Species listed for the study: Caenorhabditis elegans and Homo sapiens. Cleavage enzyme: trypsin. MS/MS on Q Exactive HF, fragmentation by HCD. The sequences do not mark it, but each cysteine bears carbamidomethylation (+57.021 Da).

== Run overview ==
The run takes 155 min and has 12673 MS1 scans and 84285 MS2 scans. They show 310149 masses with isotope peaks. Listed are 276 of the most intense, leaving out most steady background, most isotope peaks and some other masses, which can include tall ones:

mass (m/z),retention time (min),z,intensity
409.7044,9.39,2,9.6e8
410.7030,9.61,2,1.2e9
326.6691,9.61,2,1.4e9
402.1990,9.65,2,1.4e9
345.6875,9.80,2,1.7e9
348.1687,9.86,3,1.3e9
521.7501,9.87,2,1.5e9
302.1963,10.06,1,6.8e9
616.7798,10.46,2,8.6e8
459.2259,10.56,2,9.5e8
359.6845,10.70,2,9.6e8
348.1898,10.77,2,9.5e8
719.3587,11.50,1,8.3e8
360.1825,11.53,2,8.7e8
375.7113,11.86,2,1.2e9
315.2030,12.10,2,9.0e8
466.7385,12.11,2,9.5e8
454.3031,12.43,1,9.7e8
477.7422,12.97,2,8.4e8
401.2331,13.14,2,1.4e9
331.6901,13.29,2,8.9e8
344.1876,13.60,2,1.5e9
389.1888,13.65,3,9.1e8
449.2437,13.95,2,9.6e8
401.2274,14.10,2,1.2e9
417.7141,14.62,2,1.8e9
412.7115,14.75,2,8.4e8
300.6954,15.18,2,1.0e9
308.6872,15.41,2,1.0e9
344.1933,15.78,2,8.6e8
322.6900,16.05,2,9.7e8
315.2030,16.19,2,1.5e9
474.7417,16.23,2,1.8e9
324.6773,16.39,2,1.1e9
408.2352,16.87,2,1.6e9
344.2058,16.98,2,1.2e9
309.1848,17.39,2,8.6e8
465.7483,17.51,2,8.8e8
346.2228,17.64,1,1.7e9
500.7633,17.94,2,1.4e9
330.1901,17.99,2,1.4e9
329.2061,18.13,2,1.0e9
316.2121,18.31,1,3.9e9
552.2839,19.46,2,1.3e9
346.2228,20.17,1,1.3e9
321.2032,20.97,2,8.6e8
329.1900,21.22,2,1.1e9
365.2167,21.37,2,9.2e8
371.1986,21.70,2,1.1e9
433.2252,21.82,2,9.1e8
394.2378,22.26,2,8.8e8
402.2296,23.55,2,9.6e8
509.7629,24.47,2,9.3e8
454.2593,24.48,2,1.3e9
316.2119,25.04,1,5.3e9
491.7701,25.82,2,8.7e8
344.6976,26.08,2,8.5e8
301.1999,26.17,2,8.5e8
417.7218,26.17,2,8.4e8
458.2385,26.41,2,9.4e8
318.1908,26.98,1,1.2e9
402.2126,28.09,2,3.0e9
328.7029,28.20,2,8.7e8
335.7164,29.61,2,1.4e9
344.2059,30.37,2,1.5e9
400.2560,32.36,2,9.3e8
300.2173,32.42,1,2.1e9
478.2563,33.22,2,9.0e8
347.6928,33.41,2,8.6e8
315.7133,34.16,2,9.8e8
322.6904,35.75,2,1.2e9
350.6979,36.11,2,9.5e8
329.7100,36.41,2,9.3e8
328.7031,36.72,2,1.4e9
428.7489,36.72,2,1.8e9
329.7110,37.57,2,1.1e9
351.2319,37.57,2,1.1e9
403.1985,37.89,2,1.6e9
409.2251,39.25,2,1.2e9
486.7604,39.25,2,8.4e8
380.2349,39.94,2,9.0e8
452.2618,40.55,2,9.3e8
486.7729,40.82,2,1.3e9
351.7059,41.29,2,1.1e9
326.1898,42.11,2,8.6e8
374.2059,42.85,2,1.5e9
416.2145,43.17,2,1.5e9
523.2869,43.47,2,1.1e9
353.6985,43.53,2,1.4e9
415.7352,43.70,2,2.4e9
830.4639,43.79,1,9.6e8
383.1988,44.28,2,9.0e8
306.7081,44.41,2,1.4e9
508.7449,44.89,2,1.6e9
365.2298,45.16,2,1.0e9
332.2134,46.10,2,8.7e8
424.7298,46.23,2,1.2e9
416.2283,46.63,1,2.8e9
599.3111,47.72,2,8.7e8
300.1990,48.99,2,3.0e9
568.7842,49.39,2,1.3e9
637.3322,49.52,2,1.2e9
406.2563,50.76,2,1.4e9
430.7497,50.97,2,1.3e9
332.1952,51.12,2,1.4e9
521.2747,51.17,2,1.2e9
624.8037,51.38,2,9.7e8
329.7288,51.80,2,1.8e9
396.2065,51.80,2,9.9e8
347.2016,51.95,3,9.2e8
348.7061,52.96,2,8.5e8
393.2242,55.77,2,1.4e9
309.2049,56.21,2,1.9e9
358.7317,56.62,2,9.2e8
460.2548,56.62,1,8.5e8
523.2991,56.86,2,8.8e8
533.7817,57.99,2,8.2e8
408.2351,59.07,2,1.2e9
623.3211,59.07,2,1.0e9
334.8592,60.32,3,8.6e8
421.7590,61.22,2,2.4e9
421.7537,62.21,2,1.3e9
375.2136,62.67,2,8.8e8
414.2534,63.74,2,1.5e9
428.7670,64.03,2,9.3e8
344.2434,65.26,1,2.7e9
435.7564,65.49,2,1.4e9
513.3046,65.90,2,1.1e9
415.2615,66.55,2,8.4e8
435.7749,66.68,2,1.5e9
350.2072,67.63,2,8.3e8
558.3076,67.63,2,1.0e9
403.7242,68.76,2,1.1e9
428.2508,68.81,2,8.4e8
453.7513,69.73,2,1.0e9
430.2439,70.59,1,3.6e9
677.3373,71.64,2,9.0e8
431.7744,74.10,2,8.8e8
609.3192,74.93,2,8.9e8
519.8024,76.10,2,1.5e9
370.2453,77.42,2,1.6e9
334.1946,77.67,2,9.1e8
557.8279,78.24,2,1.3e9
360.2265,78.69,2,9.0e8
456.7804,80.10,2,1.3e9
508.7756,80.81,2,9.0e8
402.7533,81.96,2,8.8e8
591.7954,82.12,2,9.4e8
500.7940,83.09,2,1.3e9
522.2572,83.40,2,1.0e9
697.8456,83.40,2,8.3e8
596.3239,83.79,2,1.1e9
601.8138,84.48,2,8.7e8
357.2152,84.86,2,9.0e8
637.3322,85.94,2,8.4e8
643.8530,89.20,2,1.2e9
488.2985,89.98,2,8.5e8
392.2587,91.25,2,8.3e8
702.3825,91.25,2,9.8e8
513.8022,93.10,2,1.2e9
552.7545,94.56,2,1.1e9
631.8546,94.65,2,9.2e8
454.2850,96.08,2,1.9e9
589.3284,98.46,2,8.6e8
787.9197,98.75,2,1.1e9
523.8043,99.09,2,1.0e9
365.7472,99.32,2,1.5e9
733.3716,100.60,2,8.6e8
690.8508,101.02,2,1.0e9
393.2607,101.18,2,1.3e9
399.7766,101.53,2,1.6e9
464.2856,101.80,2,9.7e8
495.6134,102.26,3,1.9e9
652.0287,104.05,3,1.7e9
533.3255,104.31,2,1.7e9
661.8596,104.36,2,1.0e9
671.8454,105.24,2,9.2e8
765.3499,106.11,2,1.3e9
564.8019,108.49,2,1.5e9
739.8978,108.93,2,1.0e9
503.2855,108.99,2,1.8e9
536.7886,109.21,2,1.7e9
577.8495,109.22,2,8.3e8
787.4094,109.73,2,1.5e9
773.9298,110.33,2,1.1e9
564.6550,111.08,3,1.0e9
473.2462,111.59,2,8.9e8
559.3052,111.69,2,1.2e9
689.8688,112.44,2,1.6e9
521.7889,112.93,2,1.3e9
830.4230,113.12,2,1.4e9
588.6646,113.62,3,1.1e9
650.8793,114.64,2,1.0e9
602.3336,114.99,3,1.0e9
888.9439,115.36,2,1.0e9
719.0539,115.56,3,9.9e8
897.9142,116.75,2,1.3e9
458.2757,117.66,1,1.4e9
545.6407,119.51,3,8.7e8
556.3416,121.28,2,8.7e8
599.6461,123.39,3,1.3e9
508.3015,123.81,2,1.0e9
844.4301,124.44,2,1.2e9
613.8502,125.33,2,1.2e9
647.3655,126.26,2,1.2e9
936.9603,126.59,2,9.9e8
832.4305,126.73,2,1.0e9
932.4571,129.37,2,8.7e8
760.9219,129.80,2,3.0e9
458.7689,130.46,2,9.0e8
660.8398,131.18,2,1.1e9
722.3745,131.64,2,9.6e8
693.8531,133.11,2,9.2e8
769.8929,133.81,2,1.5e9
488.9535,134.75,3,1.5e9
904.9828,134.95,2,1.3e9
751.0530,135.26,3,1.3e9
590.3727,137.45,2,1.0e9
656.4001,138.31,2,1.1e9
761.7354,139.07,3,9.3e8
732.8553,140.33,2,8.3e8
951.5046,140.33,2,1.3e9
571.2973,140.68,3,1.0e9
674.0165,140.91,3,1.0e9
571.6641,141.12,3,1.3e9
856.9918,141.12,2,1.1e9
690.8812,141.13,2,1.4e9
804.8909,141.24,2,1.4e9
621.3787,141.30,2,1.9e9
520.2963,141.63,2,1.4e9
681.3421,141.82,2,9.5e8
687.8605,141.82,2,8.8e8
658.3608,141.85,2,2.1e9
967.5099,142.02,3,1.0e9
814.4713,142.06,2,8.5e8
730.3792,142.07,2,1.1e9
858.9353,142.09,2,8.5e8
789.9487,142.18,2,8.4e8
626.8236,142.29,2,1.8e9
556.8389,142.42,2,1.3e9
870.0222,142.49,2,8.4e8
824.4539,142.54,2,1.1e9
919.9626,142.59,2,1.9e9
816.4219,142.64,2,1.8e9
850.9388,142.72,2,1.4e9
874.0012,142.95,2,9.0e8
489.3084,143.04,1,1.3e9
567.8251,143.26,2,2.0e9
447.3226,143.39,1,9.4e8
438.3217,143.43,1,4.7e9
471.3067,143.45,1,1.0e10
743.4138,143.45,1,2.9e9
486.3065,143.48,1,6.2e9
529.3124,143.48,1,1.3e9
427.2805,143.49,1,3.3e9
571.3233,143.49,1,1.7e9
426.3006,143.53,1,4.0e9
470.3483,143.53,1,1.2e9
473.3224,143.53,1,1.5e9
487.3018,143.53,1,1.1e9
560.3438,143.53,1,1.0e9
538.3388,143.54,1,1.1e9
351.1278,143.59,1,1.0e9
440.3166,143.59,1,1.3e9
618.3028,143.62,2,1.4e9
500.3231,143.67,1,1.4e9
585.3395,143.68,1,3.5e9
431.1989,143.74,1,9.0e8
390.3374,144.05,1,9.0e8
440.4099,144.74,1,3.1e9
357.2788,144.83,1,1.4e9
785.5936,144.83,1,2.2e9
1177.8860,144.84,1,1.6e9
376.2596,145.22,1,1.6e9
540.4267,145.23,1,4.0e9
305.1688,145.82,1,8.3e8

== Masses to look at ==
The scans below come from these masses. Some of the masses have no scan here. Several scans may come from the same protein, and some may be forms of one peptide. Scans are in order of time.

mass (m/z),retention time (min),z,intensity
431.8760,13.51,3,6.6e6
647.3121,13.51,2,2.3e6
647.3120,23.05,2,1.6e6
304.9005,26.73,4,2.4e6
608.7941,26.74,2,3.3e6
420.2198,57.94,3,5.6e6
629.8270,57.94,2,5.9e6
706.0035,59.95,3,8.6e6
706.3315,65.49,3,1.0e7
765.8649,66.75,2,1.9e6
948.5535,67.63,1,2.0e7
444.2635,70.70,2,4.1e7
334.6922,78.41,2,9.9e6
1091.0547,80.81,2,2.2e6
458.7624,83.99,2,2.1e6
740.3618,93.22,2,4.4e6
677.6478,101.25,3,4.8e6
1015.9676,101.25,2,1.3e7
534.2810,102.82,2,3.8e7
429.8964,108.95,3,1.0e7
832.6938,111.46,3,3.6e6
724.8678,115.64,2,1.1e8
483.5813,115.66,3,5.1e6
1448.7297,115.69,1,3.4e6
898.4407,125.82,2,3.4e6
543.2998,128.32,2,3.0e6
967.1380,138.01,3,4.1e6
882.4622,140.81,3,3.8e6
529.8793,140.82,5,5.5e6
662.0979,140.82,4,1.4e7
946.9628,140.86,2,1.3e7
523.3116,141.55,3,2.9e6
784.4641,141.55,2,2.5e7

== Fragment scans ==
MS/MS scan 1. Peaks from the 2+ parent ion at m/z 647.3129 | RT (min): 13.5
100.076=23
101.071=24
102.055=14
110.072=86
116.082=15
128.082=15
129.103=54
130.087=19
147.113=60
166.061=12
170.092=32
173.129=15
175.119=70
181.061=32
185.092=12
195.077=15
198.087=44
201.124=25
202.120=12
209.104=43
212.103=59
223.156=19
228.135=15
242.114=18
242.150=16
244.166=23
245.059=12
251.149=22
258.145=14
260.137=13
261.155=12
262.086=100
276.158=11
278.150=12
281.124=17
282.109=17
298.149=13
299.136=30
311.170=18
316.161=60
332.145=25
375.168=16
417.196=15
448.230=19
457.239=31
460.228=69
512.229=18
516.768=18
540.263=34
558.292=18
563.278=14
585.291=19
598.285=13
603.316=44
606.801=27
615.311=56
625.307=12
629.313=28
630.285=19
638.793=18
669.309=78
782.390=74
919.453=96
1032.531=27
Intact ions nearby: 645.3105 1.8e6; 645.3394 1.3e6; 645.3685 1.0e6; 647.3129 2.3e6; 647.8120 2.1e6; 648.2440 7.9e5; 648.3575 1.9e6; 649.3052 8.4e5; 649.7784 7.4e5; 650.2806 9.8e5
Ions assigned:
mz,ion
102.055,immonium E
110.072,immonium H
175.119,y1
198.087,b2-CH4SO
245.059,b2-NH3
262.086,b2
311.170,b3-CH4SO
375.168,b3
448.230,b4-CH4SO
460.228,y7++
512.229,b4
516.768,y8++
540.263,y4
615.311,p-CH4SO++
625.307,b5
638.793,p-NH3++
669.309,y5
782.390,y6
919.453,y7
1032.531,y8
Proposed sequence: NM[Oxidation]IHIENHNR (confident)

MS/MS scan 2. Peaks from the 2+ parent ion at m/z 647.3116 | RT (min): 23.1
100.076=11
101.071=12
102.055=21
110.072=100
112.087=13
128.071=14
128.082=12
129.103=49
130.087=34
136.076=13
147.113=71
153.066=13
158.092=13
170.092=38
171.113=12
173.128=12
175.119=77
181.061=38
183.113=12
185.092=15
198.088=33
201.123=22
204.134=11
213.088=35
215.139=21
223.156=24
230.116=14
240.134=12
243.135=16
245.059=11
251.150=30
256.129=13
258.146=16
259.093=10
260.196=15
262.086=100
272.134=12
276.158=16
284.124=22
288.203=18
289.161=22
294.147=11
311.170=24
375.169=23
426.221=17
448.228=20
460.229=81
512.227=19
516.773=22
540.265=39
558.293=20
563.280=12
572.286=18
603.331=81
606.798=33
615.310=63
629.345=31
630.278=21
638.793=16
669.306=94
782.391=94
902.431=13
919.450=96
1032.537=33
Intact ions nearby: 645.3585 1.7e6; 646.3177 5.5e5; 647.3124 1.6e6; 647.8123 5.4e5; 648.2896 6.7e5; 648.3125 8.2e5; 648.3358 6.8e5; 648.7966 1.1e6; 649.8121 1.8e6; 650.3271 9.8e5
The same precursor as scan 1, but 10 min later. Recurring here: that scan's y1, y4, y5, y6, y7, y7++, y8 and y8++.
Ions assigned:
mz,ion
102.055,immonium E
110.072,immonium H
112.087,immonium R-NH3
158.092,y1-NH3
175.119,y1
198.088,b2-CH4SO
215.139,internal-IE-CO
223.156,internal-IH-CO
243.135,internal-IE
245.059,b2-NH3
251.150,internal-IH
262.086,b2
272.134,y2-NH3
289.161,y2
311.170,b3-CH4SO
375.169,b3
426.221,y3
448.228,b4-CH4SO
460.229,y7++
512.227,b4
516.773,y8++
540.265,y4
615.310,p-CH4SO++
638.793,p-NH3++
669.306,y5
782.391,y6
902.431,y7-NH3
919.450,y7
1032.537,y8
Proposed sequence: NM[Oxidation]IHIENHNR (confident)

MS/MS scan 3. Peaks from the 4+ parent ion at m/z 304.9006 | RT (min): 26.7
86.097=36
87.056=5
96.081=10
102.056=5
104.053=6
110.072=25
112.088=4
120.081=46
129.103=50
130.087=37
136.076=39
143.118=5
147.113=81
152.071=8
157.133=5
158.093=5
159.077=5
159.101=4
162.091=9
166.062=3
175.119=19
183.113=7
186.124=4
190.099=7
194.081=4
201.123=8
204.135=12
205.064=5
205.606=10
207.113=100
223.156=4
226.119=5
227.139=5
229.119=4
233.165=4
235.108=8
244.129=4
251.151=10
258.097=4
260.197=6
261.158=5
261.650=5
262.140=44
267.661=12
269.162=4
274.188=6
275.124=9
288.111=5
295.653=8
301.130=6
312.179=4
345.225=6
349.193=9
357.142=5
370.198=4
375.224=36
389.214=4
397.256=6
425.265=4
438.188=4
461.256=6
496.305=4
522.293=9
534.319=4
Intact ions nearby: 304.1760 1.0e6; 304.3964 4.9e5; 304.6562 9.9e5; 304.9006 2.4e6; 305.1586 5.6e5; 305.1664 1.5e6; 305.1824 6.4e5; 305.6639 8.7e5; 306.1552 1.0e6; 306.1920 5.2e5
Ions assigned:
mz,ion
86.097,immonium L/I
102.056,immonium E
104.053,immonium M
110.072,immonium H
129.103,y1-H2O
130.087,y1-NH3
136.076,immonium Y
147.113,y1
205.064,b2
260.197,y2
267.661,y4++
349.193,y5++
357.142,b4-CH4SO
397.256,y3
438.188,internal-YHH
534.319,y4
Proposed sequence: M[Oxidation]GSEVYHHLK (confident)

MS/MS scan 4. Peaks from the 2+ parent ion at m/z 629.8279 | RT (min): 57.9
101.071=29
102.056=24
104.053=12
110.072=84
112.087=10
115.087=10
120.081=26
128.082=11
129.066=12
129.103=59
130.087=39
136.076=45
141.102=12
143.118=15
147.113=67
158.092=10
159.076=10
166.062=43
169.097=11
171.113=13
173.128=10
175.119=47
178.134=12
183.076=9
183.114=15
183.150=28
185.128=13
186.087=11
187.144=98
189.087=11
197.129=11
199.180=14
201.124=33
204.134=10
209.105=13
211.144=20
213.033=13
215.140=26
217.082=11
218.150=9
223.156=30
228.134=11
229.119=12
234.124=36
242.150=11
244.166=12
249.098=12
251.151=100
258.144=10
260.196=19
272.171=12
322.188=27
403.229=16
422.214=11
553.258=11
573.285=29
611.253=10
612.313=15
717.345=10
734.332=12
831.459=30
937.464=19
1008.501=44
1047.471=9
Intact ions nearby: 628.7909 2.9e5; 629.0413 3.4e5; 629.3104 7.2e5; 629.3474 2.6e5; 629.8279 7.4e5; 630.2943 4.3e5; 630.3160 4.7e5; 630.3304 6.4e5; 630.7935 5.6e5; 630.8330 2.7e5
Ions assigned:
mz,ion
102.056,immonium E
110.072,immonium H
120.081,immonium F
129.103,y1-H2O
130.087,y1-NH3
147.113,y1
223.156,a2
251.151,b2
260.196,y2
322.188,b3
573.285,y10++
937.464,y8
1008.501,y9
Proposed sequence: LHAAEDFNTLK (confident)

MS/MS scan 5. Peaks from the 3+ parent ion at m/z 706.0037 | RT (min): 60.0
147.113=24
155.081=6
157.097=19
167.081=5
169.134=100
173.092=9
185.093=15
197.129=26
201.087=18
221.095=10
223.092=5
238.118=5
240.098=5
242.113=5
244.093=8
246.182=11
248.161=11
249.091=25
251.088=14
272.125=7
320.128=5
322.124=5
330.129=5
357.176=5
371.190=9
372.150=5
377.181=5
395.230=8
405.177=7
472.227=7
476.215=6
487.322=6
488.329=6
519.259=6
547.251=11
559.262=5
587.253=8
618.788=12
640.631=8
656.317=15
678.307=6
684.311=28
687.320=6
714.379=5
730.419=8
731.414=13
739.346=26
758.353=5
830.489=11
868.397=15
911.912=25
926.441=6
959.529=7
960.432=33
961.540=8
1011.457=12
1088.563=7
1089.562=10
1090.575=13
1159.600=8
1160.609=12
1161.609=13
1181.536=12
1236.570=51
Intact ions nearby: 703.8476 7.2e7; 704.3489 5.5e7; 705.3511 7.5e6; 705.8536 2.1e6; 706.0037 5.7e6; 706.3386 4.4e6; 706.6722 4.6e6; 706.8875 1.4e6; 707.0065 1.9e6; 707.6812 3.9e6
Ions assigned:
mz,ion
147.113,y1
157.097,internal-PS-CO
167.081,internal-PS-H2O
169.134,a2
185.093,internal-PS
197.129,b2
242.113,internal-PSG
248.161,y2
395.230,y3
405.177,internal-PSGY
476.215,internal-PSGYA
547.251,internal-PSGYAA
618.788,y11++
640.631,y18+++
678.307,y12-H2O++
687.320,y12++
739.346,y6
758.353,y14++
868.397,y16++
911.912,y17++
960.432,y18++
1011.457,y9
1236.570,y11
Proposed sequence: PVPSGYAAHPQGSQPSCFTK (confident)

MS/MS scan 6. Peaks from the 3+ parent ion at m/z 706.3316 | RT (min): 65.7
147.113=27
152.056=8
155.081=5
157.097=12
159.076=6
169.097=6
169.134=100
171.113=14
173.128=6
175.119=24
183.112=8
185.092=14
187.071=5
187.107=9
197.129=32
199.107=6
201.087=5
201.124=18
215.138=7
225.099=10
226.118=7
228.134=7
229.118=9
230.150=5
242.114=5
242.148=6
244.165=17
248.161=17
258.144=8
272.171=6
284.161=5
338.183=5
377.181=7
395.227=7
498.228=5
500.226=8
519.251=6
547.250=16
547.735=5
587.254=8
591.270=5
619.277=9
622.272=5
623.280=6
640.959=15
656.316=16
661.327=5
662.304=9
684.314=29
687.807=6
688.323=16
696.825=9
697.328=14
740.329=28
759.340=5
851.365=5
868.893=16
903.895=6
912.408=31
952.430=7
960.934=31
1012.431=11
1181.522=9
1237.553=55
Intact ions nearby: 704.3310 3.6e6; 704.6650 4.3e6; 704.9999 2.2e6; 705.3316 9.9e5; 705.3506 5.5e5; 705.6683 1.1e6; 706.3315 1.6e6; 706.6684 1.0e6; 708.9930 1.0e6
Ions assigned: nothing assigned
Proposed sequence: unidentified

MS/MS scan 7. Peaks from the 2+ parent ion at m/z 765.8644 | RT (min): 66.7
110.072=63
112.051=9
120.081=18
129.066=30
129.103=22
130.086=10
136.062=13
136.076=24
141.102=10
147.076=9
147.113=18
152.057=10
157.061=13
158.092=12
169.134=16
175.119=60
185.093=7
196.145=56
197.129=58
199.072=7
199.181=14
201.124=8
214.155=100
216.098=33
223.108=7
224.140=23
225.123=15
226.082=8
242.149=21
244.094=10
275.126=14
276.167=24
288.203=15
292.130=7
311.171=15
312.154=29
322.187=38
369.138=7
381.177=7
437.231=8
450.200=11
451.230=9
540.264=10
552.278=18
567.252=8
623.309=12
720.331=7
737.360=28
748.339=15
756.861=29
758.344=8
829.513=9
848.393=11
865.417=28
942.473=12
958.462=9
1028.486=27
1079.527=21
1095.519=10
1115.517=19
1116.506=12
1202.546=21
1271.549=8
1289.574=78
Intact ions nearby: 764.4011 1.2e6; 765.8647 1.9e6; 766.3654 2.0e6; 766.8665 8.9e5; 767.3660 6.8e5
Ions assigned:
mz,ion
120.081,immonium F
136.076,immonium Y
158.092,y1-NH3
175.119,y1
201.124,internal-IS
214.155,a2
224.140,b2-H2O
225.123,b2-NH3
242.149,b2
292.130,internal-YQ
311.171,b3-H2O
312.154,b3-NH3
322.187,y2
451.230,y3
552.278,y4
623.309,y5
720.331,y6-NH3
737.360,y6
756.861,p-H2O++
848.393,y7-NH3
865.417,y7
1028.486,y8
1115.517,y9
1202.546,y10
1289.574,y11
Proposed sequence: QISSSYQNATEFR (confident)

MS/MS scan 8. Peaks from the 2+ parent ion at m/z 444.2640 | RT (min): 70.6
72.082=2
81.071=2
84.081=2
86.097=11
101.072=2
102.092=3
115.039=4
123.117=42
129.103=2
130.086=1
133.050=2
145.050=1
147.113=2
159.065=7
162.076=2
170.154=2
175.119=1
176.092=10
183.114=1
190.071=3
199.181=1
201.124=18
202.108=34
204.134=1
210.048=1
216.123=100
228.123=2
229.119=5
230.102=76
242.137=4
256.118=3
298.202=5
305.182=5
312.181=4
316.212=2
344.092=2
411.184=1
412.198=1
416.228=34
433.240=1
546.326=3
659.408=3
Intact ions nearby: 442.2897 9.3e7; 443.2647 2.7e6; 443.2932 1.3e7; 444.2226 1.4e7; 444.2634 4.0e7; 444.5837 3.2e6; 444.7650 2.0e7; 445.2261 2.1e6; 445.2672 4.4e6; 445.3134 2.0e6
Ions assigned:
mz,ion
84.081,immonium K-NH3
86.097,immonium L/I
101.072,immonium Q
129.103,y1-H2O
130.086,y1-NH3
147.113,y1
201.124,a2
204.134,y2
229.119,b2
305.182,y3
433.240,y4
546.326,y5
659.408,y6
Proposed sequence: DLLLQTGK (fairly confident)

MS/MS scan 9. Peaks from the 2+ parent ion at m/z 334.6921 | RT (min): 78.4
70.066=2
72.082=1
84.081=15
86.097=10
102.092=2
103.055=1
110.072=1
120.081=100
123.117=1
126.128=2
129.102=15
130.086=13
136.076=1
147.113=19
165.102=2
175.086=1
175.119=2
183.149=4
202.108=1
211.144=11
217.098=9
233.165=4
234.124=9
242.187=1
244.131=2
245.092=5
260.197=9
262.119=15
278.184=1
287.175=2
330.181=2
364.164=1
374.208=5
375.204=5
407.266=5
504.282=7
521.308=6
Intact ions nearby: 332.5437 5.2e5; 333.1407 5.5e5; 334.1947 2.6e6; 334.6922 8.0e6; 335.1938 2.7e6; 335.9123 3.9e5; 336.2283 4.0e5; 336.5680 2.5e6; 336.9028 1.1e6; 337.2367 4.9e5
Ions assigned: nothing assigned
Proposed sequence: unknown

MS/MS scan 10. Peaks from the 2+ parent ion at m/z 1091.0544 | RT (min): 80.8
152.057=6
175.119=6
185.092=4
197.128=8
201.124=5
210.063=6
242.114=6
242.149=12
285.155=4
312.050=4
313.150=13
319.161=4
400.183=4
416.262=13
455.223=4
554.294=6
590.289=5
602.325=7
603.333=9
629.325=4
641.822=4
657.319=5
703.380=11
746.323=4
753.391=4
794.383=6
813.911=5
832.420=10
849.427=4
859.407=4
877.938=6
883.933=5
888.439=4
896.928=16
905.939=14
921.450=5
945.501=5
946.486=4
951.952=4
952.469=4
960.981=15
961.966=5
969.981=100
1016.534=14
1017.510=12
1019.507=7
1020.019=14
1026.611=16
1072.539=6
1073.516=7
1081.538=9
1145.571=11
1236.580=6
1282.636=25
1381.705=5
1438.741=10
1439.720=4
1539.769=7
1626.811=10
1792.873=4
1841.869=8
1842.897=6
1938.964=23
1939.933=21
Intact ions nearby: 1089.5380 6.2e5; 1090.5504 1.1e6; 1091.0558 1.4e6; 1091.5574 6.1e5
Ions assigned:
mz,ion
185.092,internal-PS
197.128,internal-VP
242.114,internal-PSG
242.149,b3
313.150,internal-PSGA
319.161,y3
400.183,internal-PSGAS
554.294,b7
590.289,y5
641.822,y11++
703.380,y6
813.911,y15++
832.420,y7
849.427,y16++
877.938,y17++
921.450,y18++
945.501,y8
960.981,y19-H2O++
969.981,y19++
1016.534,y9
1017.510,b21++
1019.507,y20++
1081.538,p-H2O++
1145.571,y10
1282.636,y11
1381.705,y12
1438.741,y13
1539.769,y14
1626.811,y15
1841.869,y18
1938.964,y19
Proposed sequence: AAVPSGASTGVHEALELRDGDK with an M+1 precursor (confident)

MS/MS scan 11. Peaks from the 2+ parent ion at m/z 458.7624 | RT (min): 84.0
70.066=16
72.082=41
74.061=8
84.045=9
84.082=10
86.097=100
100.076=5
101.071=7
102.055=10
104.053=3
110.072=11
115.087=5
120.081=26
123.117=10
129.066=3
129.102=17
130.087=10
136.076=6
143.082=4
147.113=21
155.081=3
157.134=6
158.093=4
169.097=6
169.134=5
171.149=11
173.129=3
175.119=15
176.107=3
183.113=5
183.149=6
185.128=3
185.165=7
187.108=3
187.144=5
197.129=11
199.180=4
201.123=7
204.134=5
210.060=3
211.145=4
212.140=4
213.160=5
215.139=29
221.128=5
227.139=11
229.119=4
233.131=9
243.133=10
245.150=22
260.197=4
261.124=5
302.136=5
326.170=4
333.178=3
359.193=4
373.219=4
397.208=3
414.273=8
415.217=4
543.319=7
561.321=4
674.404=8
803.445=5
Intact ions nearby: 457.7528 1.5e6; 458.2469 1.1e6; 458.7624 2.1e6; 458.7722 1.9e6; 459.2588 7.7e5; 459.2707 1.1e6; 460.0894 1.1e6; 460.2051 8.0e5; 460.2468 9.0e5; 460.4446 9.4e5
Ions assigned:
mz,ion
70.066,immonium P
84.082,immonium K-NH3
86.097,immonium L/I
104.053,immonium M
129.102,y1-H2O
130.087,y1-NH3
147.113,y1
197.129,b2-CH4SO
233.131,a2
260.197,y2
261.124,b2
326.170,internal-IDP
397.208,internal-IDPA
543.319,y5
803.445,y7
Proposed sequence: LM[Oxidation]IDPALK (tentative); alternatively ELPYPIGK (doubtful)

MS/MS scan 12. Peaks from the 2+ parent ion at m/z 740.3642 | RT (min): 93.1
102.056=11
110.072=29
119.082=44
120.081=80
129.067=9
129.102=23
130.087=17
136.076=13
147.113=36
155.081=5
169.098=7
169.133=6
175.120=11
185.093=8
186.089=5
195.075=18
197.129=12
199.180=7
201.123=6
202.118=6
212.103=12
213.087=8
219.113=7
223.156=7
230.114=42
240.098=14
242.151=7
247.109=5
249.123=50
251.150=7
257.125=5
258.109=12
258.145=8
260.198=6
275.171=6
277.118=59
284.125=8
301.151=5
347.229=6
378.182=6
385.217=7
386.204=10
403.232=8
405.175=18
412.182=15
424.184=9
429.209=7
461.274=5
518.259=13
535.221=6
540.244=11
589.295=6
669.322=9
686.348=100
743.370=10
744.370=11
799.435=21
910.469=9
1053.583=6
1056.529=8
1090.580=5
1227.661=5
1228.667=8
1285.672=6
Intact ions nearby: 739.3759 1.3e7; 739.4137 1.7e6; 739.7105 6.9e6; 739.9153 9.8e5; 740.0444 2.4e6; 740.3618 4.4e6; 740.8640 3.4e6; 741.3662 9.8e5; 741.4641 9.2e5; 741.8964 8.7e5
Ions assigned:
mz,ion
102.056,a1
120.081,immonium F
129.102,y1-H2O
130.087,y1-NH3
147.113,y1
169.098,internal-PA
230.114,internal-EQ-CO
240.098,internal-EQ-H2O
242.151,internal-QL
249.123,a2
257.125,internal-QQ
258.109,internal-EQ
258.145,y2-NH3
275.171,y2
277.118,b2
284.125,internal-PAD
385.217,y3-H2O
386.204,y3-NH3
403.232,y3
405.175,internal-FEQ
412.182,internal-PADQ
424.184,b3
518.259,y4
535.221,b4-H2O
540.244,internal-PADQQ
589.295,y5
669.322,y6-NH3
686.348,y6
799.435,y7
910.469,y8-NH3
1056.529,y9
Proposed sequence: EFFEQLPADQQK (confident)

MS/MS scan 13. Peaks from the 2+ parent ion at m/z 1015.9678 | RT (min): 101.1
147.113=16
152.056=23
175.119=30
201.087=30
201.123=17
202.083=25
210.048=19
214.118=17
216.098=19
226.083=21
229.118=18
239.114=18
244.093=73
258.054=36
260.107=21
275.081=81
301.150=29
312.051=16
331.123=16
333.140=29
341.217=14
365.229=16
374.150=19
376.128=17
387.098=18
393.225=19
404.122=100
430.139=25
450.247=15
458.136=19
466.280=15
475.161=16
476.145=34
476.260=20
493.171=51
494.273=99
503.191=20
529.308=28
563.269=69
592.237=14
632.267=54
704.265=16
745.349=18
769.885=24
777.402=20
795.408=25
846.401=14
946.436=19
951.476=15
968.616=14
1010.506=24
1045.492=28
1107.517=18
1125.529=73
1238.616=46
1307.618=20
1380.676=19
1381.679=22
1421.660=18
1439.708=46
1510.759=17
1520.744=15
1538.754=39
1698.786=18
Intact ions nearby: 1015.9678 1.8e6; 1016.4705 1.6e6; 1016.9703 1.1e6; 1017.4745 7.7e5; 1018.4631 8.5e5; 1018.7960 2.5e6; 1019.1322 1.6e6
Ions assigned:
mz,ion
201.087,y2-H2O
201.123,internal-IS
202.083,internal-SN
214.118,internal-NV
216.098,internal-SGA
226.083,internal-NE-H2O
229.118,internal-DI
239.114,internal-HT
244.093,internal-NE
260.107,internal-VC
275.081,internal-CN
301.150,internal-SNV
331.123,internal-SGAD
333.140,y3
365.229,a4
374.150,internal-NVC
393.225,b4
404.122,internal-CNE
466.280,a5
475.161,y4-H2O
476.145,y4-NH3
476.260,b5-H2O
493.171,y4
494.273,b5
503.191,internal-VCNE
563.269,b12++
592.237,y5
769.885,b16++
777.402,b8-H2O
795.408,b8
1010.506,b11
1107.517,b12-H2O
1125.529,b12
1238.616,b13
1439.708,b15
1510.759,a16
1520.744,b16-H2O
1538.754,b16
1698.786,b17
Proposed sequence: LAAHTPGFSGADISNVCNEA (fairly confident)

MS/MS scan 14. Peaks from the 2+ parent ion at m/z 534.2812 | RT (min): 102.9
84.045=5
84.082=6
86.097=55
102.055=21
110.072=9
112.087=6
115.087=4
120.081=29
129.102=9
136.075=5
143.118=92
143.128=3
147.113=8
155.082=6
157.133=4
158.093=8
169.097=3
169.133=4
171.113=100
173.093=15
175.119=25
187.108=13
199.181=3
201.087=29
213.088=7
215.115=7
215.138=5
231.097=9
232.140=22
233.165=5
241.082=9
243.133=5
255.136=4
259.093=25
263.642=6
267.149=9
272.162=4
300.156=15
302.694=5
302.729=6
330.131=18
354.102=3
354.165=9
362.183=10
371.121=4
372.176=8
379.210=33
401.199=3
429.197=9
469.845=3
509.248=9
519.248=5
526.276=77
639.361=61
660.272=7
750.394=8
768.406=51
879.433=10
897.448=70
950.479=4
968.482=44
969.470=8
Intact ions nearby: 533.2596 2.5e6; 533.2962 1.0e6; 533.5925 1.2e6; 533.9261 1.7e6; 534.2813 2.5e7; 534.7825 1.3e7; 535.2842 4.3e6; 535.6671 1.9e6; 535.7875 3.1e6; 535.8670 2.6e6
Ions assigned:
mz,ion
84.045,immonium E-H2O
86.097,immonium L/I
102.055,immonium E
112.087,immonium R-NH3
120.081,immonium F
143.118,a2
158.093,y1-NH3
171.113,b2
173.093,internal-AE-CO
175.119,y1
201.087,internal-AE
215.115,y2-NH3
215.138,internal-EI-CO
231.097,internal-EE-CO
232.140,y2
241.082,internal-EE-H2O
243.133,internal-EI
259.093,internal-EE
263.642,y4++
272.162,a3
300.156,b3
330.131,internal-AEE
354.165,internal-EEI-H2O
362.183,y3-NH3
372.176,internal-EEI
379.210,y3
429.197,b4
509.248,y4-NH3
519.248,internal-EEIF
526.276,y4
639.361,y5
750.394,y6-H2O
768.406,y6
879.433,y7-H2O
897.448,y7
950.479,y8-H2O
968.482,y8
Proposed sequence: VAEEIFFGR (confident)

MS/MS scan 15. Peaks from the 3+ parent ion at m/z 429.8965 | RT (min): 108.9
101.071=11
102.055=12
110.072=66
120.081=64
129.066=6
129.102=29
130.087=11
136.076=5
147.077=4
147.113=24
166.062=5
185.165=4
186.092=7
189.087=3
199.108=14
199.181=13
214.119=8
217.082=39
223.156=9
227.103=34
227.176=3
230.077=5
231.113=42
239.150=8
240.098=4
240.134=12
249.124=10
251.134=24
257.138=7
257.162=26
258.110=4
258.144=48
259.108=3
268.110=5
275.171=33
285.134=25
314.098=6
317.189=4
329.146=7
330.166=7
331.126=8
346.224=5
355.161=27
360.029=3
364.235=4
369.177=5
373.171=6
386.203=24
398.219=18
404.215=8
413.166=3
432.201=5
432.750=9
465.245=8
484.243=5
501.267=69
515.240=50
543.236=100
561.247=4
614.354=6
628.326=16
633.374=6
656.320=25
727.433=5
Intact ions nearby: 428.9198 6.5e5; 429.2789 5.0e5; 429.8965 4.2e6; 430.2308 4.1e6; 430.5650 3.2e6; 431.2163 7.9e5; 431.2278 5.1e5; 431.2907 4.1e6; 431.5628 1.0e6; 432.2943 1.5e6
Ions assigned:
mz,ion
101.071,immonium Q
102.055,a1
110.072,immonium H
120.081,immonium F
129.102,y1-H2O
130.087,y1-NH3
147.113,y1
199.108,internal-PE-CO
199.181,internal-LL-CO
227.103,internal-PE
227.176,internal-LL
240.098,internal-EQ-H2O
249.124,a2
251.134,y4++
257.138,internal-FH-CO
257.162,y2-H2O
258.110,internal-EQ
258.144,y2-NH3
259.108,b2-H2O
275.171,y2
285.134,internal-FH
355.161,internal-PEQ
364.235,internal-HLL
386.203,y3-H2O
398.219,internal-FHL
404.215,y3
432.201,internal-FFH
432.750,y7++
484.243,y4-NH3
501.267,y4
543.236,b4-H2O
561.247,b4
614.354,y5
656.320,b5-H2O
727.433,y6
Proposed sequence: EFFHLLPEQK (confident)

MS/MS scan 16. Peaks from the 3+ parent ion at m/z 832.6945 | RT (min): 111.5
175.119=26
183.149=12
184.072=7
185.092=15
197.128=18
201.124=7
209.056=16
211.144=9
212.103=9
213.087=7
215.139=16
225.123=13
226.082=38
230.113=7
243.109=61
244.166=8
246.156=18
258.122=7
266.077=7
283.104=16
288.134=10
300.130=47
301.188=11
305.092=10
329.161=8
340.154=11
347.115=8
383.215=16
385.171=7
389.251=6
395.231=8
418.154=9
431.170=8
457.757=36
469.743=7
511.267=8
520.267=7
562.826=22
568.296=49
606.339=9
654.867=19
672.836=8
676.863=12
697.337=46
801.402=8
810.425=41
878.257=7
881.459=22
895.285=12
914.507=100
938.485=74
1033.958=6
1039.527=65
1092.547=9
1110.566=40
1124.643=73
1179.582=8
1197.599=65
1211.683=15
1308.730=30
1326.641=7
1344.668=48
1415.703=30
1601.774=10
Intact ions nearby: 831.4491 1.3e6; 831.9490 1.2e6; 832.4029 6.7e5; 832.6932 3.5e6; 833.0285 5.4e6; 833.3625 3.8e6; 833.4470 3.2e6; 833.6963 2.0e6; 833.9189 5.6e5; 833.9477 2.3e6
Ions assigned:
mz,ion
175.119,y1
212.103,internal-ATG-H2O
226.082,b2-NH3
230.113,internal-ATG
243.109,b2
246.156,y2
258.122,internal-WA
283.104,b3-NH3
300.130,b3
305.092,internal-CGS
347.115,internal-CW
383.215,y3
418.154,internal-CWA
431.170,b4
469.743,y9++
520.267,y10++
568.296,y5
672.836,y13++
697.337,y6
801.402,y15++
810.425,y7
878.257,b8-NH3
881.459,y8
895.285,b8
938.485,y9
1039.527,y10
1092.547,y11-H2O
1110.566,y11
1179.582,y12-H2O
1197.599,y12
1344.668,y13
1415.703,y14
1601.774,y15
Proposed sequence: NQGMCGSCWAFSATGALEGQHAR (confident)
Looks chimeric with: EIDPSPLPNNSITIR/2 at m/z 833.45, with y3 389.251, y8 914.507, y10 1124.643, y12 1308.730

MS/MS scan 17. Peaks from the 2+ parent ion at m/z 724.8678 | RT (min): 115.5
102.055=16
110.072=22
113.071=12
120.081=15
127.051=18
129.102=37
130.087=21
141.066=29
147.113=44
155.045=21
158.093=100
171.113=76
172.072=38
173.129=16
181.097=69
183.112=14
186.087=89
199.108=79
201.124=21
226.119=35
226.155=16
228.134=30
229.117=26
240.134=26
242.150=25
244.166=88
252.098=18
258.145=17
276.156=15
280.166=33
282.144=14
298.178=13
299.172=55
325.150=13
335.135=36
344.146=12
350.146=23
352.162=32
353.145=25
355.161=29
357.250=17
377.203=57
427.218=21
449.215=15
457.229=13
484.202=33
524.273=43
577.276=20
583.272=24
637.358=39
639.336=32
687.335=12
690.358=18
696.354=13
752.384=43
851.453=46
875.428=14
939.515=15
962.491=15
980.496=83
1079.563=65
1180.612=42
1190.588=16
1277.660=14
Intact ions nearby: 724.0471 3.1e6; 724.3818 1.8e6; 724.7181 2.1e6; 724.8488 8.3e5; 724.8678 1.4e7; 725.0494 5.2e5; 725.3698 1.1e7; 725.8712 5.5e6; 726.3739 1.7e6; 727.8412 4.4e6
Ions assigned:
mz,ion
102.055,immonium E
120.081,immonium F
129.102,y1-H2O
130.087,y1-NH3
147.113,y1
155.045,b2-NH3
172.072,b2
252.098,b3-NH3
258.145,y2-H2O
276.156,y2
280.166,internal-PTV-H2O
298.178,internal-PTV
344.146,internal-EVD
352.162,b4-H2O
353.145,b4-NH3
377.203,y3
427.218,internal-PTVE
457.229,internal-EVDL
524.273,y4
637.358,y5
639.336,y11++
696.354,y12++
752.384,y6
851.453,y7
962.491,y8-H2O
980.496,y8
1079.563,y9
1180.612,y10
1277.660,y11
Proposed sequence: GNPTVEVDLFTEK (confident)

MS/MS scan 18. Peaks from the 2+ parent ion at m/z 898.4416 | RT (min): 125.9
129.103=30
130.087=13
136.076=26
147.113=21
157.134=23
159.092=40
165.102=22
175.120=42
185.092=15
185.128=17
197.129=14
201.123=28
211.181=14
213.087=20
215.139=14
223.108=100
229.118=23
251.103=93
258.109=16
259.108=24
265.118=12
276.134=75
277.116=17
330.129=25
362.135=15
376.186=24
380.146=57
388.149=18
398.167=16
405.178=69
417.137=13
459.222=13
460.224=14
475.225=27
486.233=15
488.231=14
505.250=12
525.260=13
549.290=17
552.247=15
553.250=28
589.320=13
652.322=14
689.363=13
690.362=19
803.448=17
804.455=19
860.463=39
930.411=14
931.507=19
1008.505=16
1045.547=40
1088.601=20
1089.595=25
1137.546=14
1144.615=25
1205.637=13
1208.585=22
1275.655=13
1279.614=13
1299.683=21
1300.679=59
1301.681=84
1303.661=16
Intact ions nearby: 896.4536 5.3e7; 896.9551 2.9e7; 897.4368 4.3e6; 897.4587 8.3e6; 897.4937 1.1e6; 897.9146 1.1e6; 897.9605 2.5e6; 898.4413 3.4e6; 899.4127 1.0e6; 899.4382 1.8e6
Ions assigned:
mz,ion
175.120,y1
860.463,y7
931.507,y8
1045.547,y9
1144.615,y10
1275.655,y11
Proposed sequence: GMTETMVNAPIEFAQR with an M+1 precursor (leaning)

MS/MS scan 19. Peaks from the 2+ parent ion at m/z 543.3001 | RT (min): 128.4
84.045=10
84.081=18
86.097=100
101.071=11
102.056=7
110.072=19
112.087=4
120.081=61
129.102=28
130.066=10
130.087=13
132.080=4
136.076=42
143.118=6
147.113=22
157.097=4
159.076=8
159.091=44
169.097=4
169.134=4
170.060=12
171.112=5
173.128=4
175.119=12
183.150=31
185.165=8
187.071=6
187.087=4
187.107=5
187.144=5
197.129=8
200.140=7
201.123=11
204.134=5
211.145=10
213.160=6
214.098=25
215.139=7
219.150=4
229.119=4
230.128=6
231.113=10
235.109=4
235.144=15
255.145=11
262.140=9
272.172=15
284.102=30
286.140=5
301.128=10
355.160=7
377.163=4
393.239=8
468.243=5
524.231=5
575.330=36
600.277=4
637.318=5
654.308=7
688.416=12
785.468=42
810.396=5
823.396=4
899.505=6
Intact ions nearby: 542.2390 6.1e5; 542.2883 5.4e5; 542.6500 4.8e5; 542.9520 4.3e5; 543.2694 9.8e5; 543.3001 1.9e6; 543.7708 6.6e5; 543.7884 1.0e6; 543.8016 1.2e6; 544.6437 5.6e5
Ions assigned:
mz,ion
86.097,immonium L/I
112.087,immonium R-NH3
120.081,immonium F
143.118,internal-IG-CO
159.091,immonium W
169.134,internal-VP-CO
171.112,internal-IG
175.119,y1
183.150,internal-PI-CO
197.129,internal-VP
211.145,internal-PI
255.145,y2-NH3
272.172,y2
284.102,b2-NH3
301.128,b2
393.239,y7++
575.330,y5
688.416,y6
785.468,y7
899.505,y8
Proposed sequence: WNPIGFVPR (confident)

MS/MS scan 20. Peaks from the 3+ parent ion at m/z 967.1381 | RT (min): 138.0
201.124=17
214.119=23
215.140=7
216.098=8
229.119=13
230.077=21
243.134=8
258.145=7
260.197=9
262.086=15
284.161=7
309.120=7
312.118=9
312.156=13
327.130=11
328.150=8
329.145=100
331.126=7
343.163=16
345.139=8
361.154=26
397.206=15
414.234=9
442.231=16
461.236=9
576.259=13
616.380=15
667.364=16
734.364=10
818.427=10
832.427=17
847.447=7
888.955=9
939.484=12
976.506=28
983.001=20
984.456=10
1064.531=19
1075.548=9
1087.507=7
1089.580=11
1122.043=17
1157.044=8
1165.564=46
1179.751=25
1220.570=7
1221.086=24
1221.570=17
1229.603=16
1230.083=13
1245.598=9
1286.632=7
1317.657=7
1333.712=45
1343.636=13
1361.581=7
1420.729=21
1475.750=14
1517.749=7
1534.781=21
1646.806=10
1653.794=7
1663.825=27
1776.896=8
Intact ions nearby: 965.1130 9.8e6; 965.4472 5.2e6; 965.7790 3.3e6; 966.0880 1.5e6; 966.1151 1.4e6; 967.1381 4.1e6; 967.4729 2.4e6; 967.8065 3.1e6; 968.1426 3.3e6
Ions assigned:
mz,ion
201.124,internal-LS
214.119,b2
215.140,internal-TI
216.098,internal-QS
229.119,internal-DL
230.077,internal-ND
243.134,internal-IE
260.197,y2
312.118,b3-NH3
329.145,b3
331.126,internal-QSD
343.163,internal-NDL
414.234,a4
442.231,b4
616.380,y5
667.364,y12++
818.427,y7
832.427,y15++
888.955,y16++
939.484,y17++
976.506,y9
983.001,y18++
1064.531,y19++
1089.580,y10
1122.043,y20++
1157.044,y21-NH3++
1165.564,y21++
1220.570,b22++
1221.086,y22-NH3++
1229.603,y22++
1333.712,y12
1343.636,y24++
1420.729,y13
1517.749,y14-NH3
1534.781,y14
1646.806,y15-NH3
1663.825,y15
1776.896,y16
Proposed sequence: VNDLQSDYSTIENSPFLSASDREALK (confident)

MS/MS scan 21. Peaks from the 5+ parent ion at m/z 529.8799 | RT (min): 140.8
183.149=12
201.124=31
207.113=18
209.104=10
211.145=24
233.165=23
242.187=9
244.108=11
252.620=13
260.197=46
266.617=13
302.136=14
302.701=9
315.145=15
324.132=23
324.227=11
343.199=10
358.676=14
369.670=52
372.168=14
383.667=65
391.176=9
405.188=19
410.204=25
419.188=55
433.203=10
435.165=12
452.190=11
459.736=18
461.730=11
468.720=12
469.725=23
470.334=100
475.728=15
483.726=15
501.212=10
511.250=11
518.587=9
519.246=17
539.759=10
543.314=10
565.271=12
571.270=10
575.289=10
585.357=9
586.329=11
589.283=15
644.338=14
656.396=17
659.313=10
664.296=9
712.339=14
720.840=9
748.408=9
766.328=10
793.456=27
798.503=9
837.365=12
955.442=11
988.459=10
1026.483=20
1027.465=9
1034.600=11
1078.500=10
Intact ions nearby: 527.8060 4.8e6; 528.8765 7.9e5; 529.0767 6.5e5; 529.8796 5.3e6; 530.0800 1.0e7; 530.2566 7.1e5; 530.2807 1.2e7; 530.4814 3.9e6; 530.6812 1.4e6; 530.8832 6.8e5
Ions assigned:
mz,ion
201.124,b2
242.187,y2-H2O
260.197,y2
315.145,internal-AGW
324.132,internal-HAD
324.227,internal-PLL
372.168,internal-AYH
391.176,internal-GWF
452.190,internal-QHAD
470.334,y4
483.726,b9++
501.212,internal-AYHE
519.246,b10++
585.357,y5
656.396,y6
748.408,y13++
793.456,y7
1034.600,y9
Proposed sequence: TVAYHEAGHAIAGWFLQHADPLLK (fairly confident)

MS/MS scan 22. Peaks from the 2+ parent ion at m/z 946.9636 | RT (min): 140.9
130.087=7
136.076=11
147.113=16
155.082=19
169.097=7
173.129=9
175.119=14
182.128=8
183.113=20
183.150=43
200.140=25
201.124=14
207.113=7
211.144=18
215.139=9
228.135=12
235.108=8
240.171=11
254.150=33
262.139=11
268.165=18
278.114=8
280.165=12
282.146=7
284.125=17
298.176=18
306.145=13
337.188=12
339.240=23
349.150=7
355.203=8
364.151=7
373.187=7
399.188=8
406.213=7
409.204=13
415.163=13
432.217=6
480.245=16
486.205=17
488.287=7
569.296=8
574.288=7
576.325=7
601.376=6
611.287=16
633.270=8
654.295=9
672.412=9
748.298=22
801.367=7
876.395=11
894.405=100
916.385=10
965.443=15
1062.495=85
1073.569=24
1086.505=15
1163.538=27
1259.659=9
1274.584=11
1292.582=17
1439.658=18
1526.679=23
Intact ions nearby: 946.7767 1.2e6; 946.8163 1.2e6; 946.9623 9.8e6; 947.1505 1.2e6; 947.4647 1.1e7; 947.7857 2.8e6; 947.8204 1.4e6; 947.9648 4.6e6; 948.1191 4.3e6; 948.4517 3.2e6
Ions assigned:
mz,ion
130.087,y1-NH3
147.113,y1
155.082,internal-GP
169.097,internal-PA
173.129,internal-LS-CO
183.113,internal-LS-H2O
183.150,internal-PL-CO
201.124,internal-LS
207.113,internal-SF-CO
211.144,internal-PL
235.108,internal-SF
254.150,b3
262.139,y2
268.165,internal-GPL
280.165,internal-PLS-H2O
284.125,internal-PGE
298.176,internal-PLS
364.151,internal-SFE
399.188,internal-ETPA
409.204,y3
415.163,internal-PGEM
480.245,y4
486.205,internal-PGEMA
574.288,internal-PLSFE
611.287,y5
633.270,internal-PGEMAF
876.395,y8-H2O
894.405,y8
965.443,y9
1062.495,y10
1163.538,y11
1274.584,y12-H2O
1292.582,y12
1439.658,y13
1526.679,y14
Proposed sequence: VGPLSFETPAPGEMAFDK (confident)

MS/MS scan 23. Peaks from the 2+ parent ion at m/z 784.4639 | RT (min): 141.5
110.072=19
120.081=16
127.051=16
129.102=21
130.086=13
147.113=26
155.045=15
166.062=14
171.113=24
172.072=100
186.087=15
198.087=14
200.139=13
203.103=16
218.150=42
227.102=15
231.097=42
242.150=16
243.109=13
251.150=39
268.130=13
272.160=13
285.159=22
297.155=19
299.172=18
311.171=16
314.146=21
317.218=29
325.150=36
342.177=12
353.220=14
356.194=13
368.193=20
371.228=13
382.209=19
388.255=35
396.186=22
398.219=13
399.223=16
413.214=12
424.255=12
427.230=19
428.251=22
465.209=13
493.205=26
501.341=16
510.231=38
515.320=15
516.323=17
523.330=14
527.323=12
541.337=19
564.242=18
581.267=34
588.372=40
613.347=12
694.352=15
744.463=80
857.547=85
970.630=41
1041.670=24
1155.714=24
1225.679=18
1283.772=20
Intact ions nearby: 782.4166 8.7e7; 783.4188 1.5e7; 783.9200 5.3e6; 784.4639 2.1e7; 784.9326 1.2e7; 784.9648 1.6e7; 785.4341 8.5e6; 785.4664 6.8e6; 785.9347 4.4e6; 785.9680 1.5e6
Ions assigned:
mz,ion
129.102,y1-H2O
130.086,y1-NH3
147.113,y1
155.045,b2-NH3
171.113,internal-LG
172.072,b2
186.087,internal-AN
200.139,y2-H2O
218.150,y2
242.150,internal-LGA
243.109,internal-GAN
268.130,b3-NH3
272.160,internal-SLA
285.159,b3
299.172,internal-NAI
314.146,internal-GANA
317.218,y3
325.150,b4-NH3
342.177,b4
356.194,internal-NLGA
371.228,y4-NH3
388.255,y4
396.186,b5-NH3
413.214,b5
501.341,y5
510.231,b6-NH3
581.267,b7-NH3
588.372,y6
694.352,b8-NH3
744.463,y8
857.547,y9
970.630,y10
1041.670,y11
1155.714,y12
1283.772,y14
Proposed sequence: GNLGANAILGVSLAVAK (confident)

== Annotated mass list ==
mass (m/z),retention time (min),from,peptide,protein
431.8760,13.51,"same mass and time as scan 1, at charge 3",NM[Oxidation]IHIENHNR,cpl-1
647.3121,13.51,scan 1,NM[Oxidation]IHIENHNR,cpl-1
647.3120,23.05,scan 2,NM[Oxidation]IHIENHNR,cpl-1
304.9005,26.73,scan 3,M[Oxidation]GSEVYHHLK,enol-1
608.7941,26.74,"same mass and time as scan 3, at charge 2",M[Oxidation]GSEVYHHLK,enol-1
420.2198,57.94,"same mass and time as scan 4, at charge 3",LHAAEDFNTLK,npa-1
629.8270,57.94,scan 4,LHAAEDFNTLK,npa-1
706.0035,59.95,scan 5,PVPSGYAAHPQGSQPSCFTK,romo-1
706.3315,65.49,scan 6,no label,-
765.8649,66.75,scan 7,QISSSYQNATEFR,trip-4
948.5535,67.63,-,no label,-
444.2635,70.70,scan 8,DLLLQTGK,romo-1
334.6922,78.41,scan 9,no label,-
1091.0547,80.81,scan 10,AAVPSGASTGVHEALELRDGDK with an M+1 precursor,enol-1
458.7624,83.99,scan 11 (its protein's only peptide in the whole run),LM[Oxidation]IDPALK (uncertain),"SETD1B, if the peptide is right (rests on one peptide)"
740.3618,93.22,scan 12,EFFEQLPADQQK,npa-1
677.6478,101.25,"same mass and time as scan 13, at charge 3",LAAHTPGFSGADISNVCNEA,spg-7
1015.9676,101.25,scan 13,LAAHTPGFSGADISNVCNEA,spg-7
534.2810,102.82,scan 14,VAEEIFFGR,spg-7
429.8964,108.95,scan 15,EFFHLLPEQK,npa-1
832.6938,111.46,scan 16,NQGMCGSCWAFSATGALEGQHAR,cpl-1
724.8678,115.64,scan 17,GNPTVEVDLFTEK,enol-1
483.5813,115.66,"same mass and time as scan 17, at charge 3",GNPTVEVDLFTEK,enol-1
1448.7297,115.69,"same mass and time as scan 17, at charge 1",GNPTVEVDLFTEK,enol-1
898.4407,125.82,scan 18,GMTETMVNAPIEFAQR with an M+1 precursor (uncertain),"C15H9.4, if the peptide is right"
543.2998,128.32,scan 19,WNPIGFVPR,trip-4
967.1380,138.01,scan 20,VNDLQSDYSTIENSPFLSASDREALK,trip-4
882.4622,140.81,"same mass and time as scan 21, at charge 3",TVAYHEAGHAIAGWFLQHADPLLK,spg-7
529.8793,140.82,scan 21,TVAYHEAGHAIAGWFLQHADPLLK,spg-7
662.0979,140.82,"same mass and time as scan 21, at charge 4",TVAYHEAGHAIAGWFLQHADPLLK,spg-7
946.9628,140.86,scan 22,VGPLSFETPAPGEMAFDK,spg-7
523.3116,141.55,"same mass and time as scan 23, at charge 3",GNLGANAILGVSLAVAK,enol-1
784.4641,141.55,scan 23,GNLGANAILGVSLAVAK,enol-1

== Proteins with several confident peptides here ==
- Scans 1, 2 and 16: 2 peptides of Cathepsin L-like (cpl-1, O45734). These scans cover residues 58-67 and 137-159 of its 337 residues.
- Scans 3, 10, 17 and 23: 4 peptides of Enolase (enol-1, Q27527). These scans cover residues 16-28, 33-54, 104-120 and 184-193 of its 434 residues.
- Scans 4, 12 and 15: 3 peptides of Nematode polyprotein allergen related, post-translationnally cleaved, the diverse 14.5 kDa cleavage products bind lipids and retinol (164.6 kD) (Npa-1) (npa-1, G5EF32). These scans cover residues 808-819, 1200-1209 and 1240-1250 of its 1440 residues.
- Scans 5 and 8: 2 peptides of Reactive oxygen species modulator 1 (romo-1, Q93511). These scans cover residues 2-21 and 54-61 of its 82 residues.
- Scans 7, 19 and 20: 3 peptides of ASC-1 (trip-4, G5EDK1). These scans cover residues 109-121, 137-162 and 236-244 of its 425 residues.
- Scans 13, 14, 21 and 22: 4 peptides of AFG3-like protein spg-7 (spg-7, Q9N3T5). These scans cover residues 494-513, 555-578, 618-626 and 655-672 of its 782 residues.